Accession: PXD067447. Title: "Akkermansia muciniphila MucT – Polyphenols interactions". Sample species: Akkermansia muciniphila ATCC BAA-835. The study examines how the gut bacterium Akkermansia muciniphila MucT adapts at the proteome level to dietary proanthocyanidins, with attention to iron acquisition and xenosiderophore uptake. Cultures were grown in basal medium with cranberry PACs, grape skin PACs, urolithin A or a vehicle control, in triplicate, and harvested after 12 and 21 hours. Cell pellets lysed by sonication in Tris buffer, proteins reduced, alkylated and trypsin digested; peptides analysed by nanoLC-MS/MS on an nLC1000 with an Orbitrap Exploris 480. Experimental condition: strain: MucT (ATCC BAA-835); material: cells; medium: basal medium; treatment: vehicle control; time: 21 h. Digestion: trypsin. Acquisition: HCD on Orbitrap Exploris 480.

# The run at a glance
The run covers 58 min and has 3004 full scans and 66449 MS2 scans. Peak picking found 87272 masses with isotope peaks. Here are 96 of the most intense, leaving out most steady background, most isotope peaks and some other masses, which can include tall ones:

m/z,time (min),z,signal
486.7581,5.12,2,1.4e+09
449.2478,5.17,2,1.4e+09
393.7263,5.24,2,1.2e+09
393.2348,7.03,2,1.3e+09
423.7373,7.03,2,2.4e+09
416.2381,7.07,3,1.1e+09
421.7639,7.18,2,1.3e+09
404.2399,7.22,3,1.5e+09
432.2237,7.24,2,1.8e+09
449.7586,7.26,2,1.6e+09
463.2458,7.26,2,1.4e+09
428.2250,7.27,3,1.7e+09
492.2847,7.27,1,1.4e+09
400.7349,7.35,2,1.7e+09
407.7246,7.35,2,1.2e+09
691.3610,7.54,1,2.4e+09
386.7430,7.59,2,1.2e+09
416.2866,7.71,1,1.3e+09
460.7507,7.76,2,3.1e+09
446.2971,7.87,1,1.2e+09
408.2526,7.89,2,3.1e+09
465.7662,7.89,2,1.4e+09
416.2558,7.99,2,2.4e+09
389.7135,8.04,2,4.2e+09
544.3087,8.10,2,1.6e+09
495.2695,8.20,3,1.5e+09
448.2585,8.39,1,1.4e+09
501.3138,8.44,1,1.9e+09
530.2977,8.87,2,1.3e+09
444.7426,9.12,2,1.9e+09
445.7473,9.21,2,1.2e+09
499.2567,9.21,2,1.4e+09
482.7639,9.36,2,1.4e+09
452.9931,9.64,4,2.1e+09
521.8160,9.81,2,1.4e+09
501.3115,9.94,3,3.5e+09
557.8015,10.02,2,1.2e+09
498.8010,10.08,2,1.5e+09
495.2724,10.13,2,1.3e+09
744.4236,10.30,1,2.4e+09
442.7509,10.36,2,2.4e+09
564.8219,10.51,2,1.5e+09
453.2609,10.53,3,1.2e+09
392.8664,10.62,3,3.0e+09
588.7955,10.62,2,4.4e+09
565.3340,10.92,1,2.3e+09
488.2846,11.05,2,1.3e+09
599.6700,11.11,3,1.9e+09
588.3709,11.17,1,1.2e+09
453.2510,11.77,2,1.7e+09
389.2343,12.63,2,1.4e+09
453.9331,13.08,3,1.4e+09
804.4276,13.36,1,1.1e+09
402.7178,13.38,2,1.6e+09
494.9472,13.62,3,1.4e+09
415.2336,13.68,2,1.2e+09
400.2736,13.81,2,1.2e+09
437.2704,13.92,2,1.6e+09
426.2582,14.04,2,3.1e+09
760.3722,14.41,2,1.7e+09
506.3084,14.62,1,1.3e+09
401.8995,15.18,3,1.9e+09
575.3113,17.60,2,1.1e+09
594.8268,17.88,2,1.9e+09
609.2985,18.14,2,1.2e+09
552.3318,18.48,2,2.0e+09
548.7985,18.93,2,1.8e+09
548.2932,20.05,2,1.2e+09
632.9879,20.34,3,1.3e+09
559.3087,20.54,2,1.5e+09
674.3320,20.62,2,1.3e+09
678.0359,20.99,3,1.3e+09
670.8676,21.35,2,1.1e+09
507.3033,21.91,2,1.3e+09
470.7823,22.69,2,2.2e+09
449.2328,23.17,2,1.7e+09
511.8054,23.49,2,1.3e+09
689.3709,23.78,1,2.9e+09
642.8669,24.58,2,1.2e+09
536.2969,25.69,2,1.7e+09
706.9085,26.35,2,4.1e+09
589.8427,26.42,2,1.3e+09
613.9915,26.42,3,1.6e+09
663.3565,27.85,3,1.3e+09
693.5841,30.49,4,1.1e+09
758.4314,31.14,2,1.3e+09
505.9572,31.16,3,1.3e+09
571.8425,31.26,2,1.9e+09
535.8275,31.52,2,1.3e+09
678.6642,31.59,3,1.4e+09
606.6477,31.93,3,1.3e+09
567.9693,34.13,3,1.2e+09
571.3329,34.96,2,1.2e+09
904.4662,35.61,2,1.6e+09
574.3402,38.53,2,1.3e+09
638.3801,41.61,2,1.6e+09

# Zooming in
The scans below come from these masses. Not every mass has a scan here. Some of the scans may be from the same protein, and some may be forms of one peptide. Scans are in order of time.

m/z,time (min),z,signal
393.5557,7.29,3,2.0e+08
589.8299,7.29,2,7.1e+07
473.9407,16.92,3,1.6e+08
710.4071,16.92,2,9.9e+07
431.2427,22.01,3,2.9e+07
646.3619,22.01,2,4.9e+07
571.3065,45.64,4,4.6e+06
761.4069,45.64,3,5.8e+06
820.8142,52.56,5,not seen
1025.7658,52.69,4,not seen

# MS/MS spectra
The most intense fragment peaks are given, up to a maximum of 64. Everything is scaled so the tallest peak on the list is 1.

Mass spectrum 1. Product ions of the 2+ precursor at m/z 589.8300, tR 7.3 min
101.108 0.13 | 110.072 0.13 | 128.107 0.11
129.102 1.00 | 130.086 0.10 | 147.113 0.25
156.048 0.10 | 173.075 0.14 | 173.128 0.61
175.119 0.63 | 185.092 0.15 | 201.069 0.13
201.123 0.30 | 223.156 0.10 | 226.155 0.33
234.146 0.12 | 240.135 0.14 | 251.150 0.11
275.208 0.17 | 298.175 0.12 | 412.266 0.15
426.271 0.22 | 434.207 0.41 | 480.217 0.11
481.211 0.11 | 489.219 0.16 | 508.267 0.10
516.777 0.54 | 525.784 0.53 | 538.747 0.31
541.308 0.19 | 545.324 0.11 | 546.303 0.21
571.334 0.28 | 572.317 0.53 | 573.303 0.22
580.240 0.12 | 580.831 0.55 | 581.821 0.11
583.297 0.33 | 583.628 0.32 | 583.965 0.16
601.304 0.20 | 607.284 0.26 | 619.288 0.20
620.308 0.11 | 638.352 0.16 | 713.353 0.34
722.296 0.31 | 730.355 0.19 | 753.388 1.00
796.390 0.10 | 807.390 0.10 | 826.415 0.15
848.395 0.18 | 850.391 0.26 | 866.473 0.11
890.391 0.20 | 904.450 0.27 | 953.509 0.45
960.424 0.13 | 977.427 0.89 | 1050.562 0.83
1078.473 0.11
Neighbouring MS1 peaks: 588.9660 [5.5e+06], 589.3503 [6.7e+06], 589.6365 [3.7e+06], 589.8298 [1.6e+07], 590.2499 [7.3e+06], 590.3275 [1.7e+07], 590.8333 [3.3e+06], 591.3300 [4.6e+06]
Sequence: KPSIPDEHKK
ID confidence: 99%
Ion assignments: 101.108 [a1], 110.072 [H immonium], 129.102 [y1-H2O], 130.086 [y1-NH3], 147.113 [y1], 226.155 [b2], 275.208 [y2], 298.175 [internal-PSI], 412.266 [y3], 426.271 [b4], 508.267 [b9-NH3++], 516.777 [b9++], 525.784 [y9++], 541.308 [y4], 607.284 [internal-PDEHK], 638.352 [b6], 753.388 [y6], 866.473 [y7], 904.450 [b8], 953.509 [y8], 1050.562 [y9]
Probably mixed in: VTSGCNNANAAR, 2+, precursor 589.27. Ions: 175.119 [y1], 201.123 [b2], 730.355 [y7], 890.391 [y9], 977.427 [y10], 1078.473 [y11]

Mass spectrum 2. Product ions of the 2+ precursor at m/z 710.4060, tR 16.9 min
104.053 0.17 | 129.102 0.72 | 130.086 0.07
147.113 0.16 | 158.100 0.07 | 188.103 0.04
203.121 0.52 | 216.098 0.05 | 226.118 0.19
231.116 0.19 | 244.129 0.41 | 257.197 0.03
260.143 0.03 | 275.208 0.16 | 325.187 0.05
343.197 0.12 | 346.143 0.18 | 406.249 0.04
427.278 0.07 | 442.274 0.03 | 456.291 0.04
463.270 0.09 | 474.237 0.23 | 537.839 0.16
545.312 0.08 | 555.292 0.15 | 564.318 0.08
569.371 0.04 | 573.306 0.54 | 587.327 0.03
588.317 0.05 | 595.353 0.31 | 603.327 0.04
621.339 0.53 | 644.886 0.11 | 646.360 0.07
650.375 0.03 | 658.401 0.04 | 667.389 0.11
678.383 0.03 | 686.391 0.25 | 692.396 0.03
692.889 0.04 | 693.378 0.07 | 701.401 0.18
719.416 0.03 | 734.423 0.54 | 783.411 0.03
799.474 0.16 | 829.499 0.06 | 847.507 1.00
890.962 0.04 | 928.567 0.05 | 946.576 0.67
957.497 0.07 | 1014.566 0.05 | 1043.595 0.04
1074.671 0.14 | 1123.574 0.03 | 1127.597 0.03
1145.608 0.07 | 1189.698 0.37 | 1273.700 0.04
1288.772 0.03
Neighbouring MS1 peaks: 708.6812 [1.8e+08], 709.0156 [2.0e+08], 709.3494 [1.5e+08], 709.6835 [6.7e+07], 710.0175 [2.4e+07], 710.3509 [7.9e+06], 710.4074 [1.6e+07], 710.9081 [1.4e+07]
Sequence: MVDKVILGTGMKK
ID confidence: 99%
Ion assignments: 104.053 [M immonium], 129.102 [y1-H2O], 130.086 [y1-NH3], 147.113 [y1], 203.121 [a2], 216.098 [internal-GTG], 231.116 [b2], 244.129 [internal-DK], 257.197 [y2-H2O], 260.143 [internal-MK], 275.208 [y2], 343.197 [internal-VDK], 346.143 [b3], 406.249 [y3], 463.270 [y4], 474.237 [b4], 537.839 [y10++], 545.312 [a5], 555.292 [b5-H2O], 564.318 [y5], 573.306 [b5], 595.353 [y11++], 603.327 [y6-H2O], 621.339 [y6], 644.886 [y12++], 686.391 [b6], 701.401 [parent-H2O++], 734.423 [y7], 799.474 [b7], 829.499 [y8-H2O], 847.507 [y8], 928.567 [y9-H2O], 946.576 [y9], 1014.566 [b10], 1074.671 [y10], 1127.597 [b11-H2O], 1145.608 [b11], 1189.698 [y11], 1273.700 [b12], 1288.772 [y12]

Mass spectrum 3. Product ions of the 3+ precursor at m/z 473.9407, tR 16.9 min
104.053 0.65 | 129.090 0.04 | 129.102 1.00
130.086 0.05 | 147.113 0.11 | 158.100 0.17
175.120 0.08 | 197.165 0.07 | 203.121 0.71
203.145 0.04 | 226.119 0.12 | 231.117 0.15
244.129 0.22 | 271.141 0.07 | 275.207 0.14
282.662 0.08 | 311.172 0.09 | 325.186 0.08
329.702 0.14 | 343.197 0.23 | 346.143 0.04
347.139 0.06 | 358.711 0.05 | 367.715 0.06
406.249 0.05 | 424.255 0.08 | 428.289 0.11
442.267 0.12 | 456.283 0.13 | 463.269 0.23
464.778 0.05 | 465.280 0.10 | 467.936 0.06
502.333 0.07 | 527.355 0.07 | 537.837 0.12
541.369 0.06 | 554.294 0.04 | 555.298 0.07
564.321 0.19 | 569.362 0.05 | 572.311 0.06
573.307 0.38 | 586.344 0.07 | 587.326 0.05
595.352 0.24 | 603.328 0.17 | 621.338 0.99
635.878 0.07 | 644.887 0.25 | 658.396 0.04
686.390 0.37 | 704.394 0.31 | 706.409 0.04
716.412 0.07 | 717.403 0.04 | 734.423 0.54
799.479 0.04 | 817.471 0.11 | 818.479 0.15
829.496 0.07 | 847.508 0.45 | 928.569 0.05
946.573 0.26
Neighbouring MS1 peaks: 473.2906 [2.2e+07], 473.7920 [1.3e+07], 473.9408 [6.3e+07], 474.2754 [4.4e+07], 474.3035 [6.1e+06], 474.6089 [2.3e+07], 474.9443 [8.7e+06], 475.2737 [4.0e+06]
The same neutral mass as scan 2, in a different charge state and at about the same time. Shared peaks include that scan's y5, y6, y7, y8, y9, y10++, y11++ and y12++.
Sequence: MVDKVILGTGMKK
ID confidence: 99%
Ion assignments: 104.053 [M immonium], 129.102 [y1-H2O], 130.086 [y1-NH3], 147.113 [y1], 203.121 [a2], 231.117 [b2], 244.129 [internal-DK], 275.207 [y2], 282.662 [y5++], 311.172 [y6++], 343.197 [internal-VDK], 346.143 [b3], 347.139 [internal-GTGM], 358.711 [y7-H2O++], 367.715 [y7++], 406.249 [y3], 424.255 [y8++], 442.267 [internal-VDKV], 456.283 [internal-DKVI], 463.269 [y4], 465.280 [y9-NH3++], 467.936 [parent-H2O+++], 537.837 [y10++], 555.298 [b5-H2O], 564.321 [y5], 573.307 [b5], 586.344 [y11-H2O++], 595.352 [y11++], 603.328 [y6-H2O], 621.338 [y6], 635.878 [y12-H2O++], 644.887 [y12++], 658.396 [a6], 686.390 [b6], 716.412 [y7-H2O], 717.403 [y7-NH3], 734.423 [y7], 799.479 [b7], 829.496 [y8-H2O], 847.508 [y8], 928.569 [y9-H2O], 946.573 [y9]

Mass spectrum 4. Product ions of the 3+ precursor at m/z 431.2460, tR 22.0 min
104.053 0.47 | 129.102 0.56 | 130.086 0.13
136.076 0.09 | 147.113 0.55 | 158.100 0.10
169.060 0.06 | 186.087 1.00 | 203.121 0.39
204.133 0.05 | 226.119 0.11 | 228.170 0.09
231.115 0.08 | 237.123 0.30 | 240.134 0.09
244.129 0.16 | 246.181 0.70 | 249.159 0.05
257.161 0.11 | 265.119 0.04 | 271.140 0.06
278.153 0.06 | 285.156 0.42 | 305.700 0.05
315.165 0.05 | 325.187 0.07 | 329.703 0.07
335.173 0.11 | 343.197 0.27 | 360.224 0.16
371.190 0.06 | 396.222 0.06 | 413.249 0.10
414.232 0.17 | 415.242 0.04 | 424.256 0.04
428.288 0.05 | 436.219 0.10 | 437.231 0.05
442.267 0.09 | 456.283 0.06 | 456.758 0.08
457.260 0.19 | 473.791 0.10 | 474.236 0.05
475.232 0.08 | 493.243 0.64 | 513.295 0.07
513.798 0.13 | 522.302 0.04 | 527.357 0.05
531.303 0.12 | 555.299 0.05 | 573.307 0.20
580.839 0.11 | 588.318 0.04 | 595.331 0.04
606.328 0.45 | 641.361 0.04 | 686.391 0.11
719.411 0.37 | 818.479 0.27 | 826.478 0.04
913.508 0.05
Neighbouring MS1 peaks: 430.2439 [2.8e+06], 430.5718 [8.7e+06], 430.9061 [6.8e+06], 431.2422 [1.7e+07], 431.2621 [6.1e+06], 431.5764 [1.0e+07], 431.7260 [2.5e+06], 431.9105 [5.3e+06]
Compared with scan 2, the neutral mass is about 128.08 Da lighter. The peaks in common include scan 2's b2, b4, b5, b6 and y1. Shifted by that mass, divided by the ion's charge: that scan's y7 to 606.328 (y6 here), y8 to 719.411 (y7 here), y9 to 818.479 (y8 here), y10++ to 473.791 (y9++ here), y11++ to 531.303 (y10++ here).
Sequence: MVDKVILGTGMK
ID confidence: 90%
Ion assignments: 104.053 [M immonium], 129.102 [y1-H2O], 130.086 [y1-NH3], 147.113 [y1], 203.121 [a2], 228.170 [internal-KV], 231.115 [b2], 244.129 [internal-DK], 278.153 [y2], 335.173 [y3], 343.197 [internal-VDK], 436.219 [y4], 442.267 [internal-VDKV], 456.283 [internal-DKVI], 473.791 [y9++], 474.236 [b4], 475.232 [y5-H2O], 493.243 [y5], 522.302 [y10-H2O++], 531.303 [y10++], 555.299 [b5-H2O], 573.307 [b5], 580.839 [y11++], 588.318 [y6-H2O], 606.328 [y6], 686.391 [b6], 719.411 [y7], 818.479 [y8]

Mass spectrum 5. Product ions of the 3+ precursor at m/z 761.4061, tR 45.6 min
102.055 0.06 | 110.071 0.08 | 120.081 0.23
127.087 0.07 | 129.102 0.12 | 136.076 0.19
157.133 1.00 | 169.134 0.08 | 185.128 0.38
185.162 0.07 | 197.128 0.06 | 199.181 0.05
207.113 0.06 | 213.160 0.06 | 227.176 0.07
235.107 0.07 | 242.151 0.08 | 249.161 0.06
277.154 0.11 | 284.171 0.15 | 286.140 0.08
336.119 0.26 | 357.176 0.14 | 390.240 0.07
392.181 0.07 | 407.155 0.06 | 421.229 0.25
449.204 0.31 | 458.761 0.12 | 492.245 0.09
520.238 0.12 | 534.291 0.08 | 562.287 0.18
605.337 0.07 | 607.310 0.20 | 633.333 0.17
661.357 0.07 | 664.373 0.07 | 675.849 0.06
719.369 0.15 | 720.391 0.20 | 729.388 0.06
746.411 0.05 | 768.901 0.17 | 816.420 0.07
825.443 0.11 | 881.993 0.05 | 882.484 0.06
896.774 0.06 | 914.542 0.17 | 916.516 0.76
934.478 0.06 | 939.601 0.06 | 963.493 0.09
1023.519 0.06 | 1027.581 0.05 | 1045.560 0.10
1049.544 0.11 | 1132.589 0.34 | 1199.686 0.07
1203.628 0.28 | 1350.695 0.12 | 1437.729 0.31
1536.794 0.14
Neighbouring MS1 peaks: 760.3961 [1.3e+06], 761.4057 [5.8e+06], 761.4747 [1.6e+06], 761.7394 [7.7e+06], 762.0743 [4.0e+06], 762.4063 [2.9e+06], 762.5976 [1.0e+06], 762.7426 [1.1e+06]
Sequence: ALGDYLIVSFASEPVLWHHK
ID confidence: 99%
Ion assignments: 102.055 [E immonium], 110.071 [H immonium], 120.081 [F immonium], 129.102 [y1-H2O], 136.076 [Y immonium], 157.133 [a2], 169.134 [internal-PV-CO], 185.128 [b2], 197.128 [internal-PV], 199.181 [internal-LI-CO], 207.113 [internal-SF-CO], 213.160 [internal-IV], 227.176 [internal-LI], 235.107 [internal-SF], 242.151 [b3], 249.161 [internal-YL-CO], 277.154 [internal-YL], 284.171 [y2], 286.140 [internal-LGD], 336.119 [internal-GDY], 357.176 [b4], 390.240 [internal-YLI], 392.181 [internal-DYL], 421.229 [y3], 449.204 [internal-LGDY], 458.761 [y7++], 492.245 [a5], 520.238 [b5], 607.310 [y4], 633.333 [b6], 675.849 [y11++], 719.369 [y12++], 720.391 [y5], 746.411 [b7], 768.901 [y13++], 825.443 [y14++], 881.993 [y15++], 916.516 [y7], 1045.560 [y8], 1049.544 [y18++], 1132.589 [y9], 1203.628 [y10], 1350.695 [y11], 1437.729 [y12], 1536.794 [y13]

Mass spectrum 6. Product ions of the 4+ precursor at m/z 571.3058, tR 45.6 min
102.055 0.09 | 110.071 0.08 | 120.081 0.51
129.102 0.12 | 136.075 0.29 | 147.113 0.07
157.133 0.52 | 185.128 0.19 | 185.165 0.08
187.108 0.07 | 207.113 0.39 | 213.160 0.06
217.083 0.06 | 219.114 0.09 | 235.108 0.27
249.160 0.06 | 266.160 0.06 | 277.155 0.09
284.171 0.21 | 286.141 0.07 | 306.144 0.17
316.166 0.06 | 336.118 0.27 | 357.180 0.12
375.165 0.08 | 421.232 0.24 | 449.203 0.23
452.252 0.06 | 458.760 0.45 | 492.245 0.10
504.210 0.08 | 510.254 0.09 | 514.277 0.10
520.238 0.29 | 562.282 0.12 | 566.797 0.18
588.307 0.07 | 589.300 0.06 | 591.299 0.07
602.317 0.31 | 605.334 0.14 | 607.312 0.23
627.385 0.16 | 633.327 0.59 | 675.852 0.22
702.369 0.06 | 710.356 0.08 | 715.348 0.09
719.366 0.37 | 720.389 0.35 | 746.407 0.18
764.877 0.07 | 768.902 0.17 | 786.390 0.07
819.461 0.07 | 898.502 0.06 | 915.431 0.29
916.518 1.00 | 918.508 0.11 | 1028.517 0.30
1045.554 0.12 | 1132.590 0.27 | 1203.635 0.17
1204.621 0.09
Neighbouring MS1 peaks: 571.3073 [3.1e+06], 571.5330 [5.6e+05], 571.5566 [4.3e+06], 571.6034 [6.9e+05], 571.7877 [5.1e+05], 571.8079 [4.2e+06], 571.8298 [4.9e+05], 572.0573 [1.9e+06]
Same neutral mass as scan 5, at another charge and at about the same time. Recurring here: scan 5's y7, y7++, y8, y9, y10, y11++, y12++ and y13++.
Sequence: ALGDYLIVSFASEPVLWHHK
ID confidence: 99%
Ion assignments: 102.055 [E immonium], 110.071 [H immonium], 120.081 [F immonium], 129.102 [y1-H2O], 136.075 [Y immonium], 147.113 [y1], 157.133 [a2], 185.128 [b2], 185.165 [internal-IV-CO], 187.108 [internal-VS], 207.113 [internal-SF-CO], 213.160 [internal-IV], 217.083 [internal-SE], 219.114 [internal-FA], 235.108 [internal-SF], 249.160 [internal-YL-CO], 266.160 [y2-H2O], 277.155 [internal-YL], 284.171 [y2], 286.141 [internal-LGD], 306.144 [internal-SFA], 336.118 [internal-GDY], 357.180 [b4], 421.232 [y3], 449.203 [internal-LGDY], 458.760 [y7++], 492.245 [a5], 514.277 [y8-H2O++], 520.238 [b5], 566.797 [y9++], 589.300 [y4-H2O], 602.317 [y10++], 607.312 [y4], 633.327 [b6], 675.852 [y11++], 710.356 [y12-H2O++], 719.366 [y12++], 720.389 [y5], 746.407 [b7], 768.902 [y13++], 819.461 [y6], 916.518 [y7], 1045.554 [y8], 1132.590 [y9], 1203.635 [y10]

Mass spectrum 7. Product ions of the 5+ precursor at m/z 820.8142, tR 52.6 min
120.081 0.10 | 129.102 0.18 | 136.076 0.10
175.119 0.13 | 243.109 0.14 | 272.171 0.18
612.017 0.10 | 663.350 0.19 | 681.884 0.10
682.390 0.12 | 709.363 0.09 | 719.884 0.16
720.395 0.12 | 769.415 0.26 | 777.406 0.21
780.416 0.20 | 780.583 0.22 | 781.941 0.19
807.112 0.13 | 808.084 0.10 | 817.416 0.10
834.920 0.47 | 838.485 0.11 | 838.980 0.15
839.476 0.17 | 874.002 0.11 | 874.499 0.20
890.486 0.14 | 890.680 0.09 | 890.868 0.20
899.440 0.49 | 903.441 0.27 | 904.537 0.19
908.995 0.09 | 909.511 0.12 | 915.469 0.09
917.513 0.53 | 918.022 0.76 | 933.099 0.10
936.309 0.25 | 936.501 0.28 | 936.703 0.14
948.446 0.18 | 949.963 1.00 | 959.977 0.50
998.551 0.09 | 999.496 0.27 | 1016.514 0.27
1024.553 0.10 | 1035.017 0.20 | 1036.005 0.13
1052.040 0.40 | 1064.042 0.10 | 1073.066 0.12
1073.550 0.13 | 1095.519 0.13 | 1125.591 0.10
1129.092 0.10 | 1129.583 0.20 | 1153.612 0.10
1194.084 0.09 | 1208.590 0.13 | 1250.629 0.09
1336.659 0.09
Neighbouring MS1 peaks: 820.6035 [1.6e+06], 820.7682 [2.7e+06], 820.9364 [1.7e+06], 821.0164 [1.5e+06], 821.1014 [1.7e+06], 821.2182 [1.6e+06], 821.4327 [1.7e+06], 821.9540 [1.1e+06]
Sequence: KGLDFEEEFLQEKPDILAVTEDDLYSDIKKELCAR
ID confidence: 90%
Ion assignments: 120.081 [F immonium], 136.076 [Y immonium], 175.119 [y1], 663.350 [y11++], 719.884 [y12++], 777.406 [y13++], 817.416 [parent-NH3^5], 834.920 [y14++], 899.440 [y15++], 903.441 [b15++], 948.446 [b8], 949.963 [y16++], 959.977 [b16++], 999.496 [y17++], 1016.514 [b17++], 1035.017 [y18++], 1052.040 [b18++], 1095.519 [b9], 1208.590 [b10], 1336.659 [b11]

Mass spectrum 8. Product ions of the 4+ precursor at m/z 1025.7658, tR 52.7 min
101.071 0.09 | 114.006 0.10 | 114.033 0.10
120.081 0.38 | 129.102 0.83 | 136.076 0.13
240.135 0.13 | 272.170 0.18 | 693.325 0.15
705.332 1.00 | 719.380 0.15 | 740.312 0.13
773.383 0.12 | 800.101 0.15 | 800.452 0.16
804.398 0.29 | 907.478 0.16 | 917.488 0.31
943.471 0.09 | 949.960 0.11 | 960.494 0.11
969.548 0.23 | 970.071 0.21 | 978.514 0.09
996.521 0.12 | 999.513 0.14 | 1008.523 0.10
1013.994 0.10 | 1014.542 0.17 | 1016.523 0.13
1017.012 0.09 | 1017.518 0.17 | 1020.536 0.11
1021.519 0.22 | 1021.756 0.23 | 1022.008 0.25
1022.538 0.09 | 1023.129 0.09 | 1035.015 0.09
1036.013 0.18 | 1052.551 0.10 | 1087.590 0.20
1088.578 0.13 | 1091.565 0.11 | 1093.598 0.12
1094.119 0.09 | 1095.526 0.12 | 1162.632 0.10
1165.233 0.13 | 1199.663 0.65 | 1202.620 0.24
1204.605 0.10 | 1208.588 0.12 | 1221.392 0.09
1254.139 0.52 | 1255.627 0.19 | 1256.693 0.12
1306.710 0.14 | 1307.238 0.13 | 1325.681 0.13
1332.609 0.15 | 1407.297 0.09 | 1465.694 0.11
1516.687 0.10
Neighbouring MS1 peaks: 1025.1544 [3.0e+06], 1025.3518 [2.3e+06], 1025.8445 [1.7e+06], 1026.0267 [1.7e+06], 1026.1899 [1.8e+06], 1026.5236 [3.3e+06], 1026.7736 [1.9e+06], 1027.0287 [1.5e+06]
Same neutral mass as scan 7, at another charge and at about the same time. Recurring here: that scan's b10, b17++, y16++, y17++ and y18++.
Sequence: KGLDFEEEFLQEKPDILAVTEDDLYSDIKKELCAR
ID confidence: 90%
Ion assignments: 101.071 [Q immonium], 120.081 [F immonium], 136.076 [Y immonium], 719.380 [y6], 949.960 [y16++], 999.513 [y17++], 1016.523 [b17++], 1021.519 [parent-NH3++++], 1035.015 [y18++], 1091.565 [y19++], 1162.632 [y10], 1208.588 [b10], 1254.139 [y22++], 1325.681 [y11], 1465.694 [b12]
Probably mixed in: IDAEEIEEKGAEAMIGSVDGILVPGGFGDR, 3+, precursor 1025.51. Ions: 705.332 [y7], 804.398 [y8], 917.488 [y9], 1087.590 [y11], 1202.620 [y12], 1516.687 [b14]

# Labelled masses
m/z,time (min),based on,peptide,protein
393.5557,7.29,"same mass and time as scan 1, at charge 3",KPSIPDEHKK,Cytidyltransferase-related domain protein (B2ULM4)
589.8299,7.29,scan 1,KPSIPDEHKK,Cytidyltransferase-related domain protein (B2ULM4)
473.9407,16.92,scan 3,MVDKVILGTGMKK,Cytidyltransferase-related domain protein (B2ULM4)
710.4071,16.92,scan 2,MVDKVILGTGMKK,Cytidyltransferase-related domain protein (B2ULM4)
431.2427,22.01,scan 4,MVDKVILGTGMK,Cytidyltransferase-related domain protein (B2ULM4)
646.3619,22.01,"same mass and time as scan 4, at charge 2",MVDKVILGTGMK,Cytidyltransferase-related domain protein (B2ULM4)
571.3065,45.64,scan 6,ALGDYLIVSFASEPVLWHHK,Cytidyltransferase-related domain protein (B2ULM4)
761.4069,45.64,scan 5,ALGDYLIVSFASEPVLWHHK,Cytidyltransferase-related domain protein (B2ULM4)
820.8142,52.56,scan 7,KGLDFEEEFLQEKPDILAVTEDDLYSDIKKELCAR,Cytidyltransferase-related domain protein (B2ULM4)
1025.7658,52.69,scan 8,KGLDFEEEFLQEKPDILAVTEDDLYSDIKKELCAR,Cytidyltransferase-related domain protein (B2ULM4)

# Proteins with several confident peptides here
- Scans 1, 2, 3, 4, 5, 6, 7 and 8: 5 peptides of Cytidyltransferase-related domain protein (Amuc_1591, B2ULM4). These scans cover residues 26-45, 48-57 and 65-111 of its 363 residues.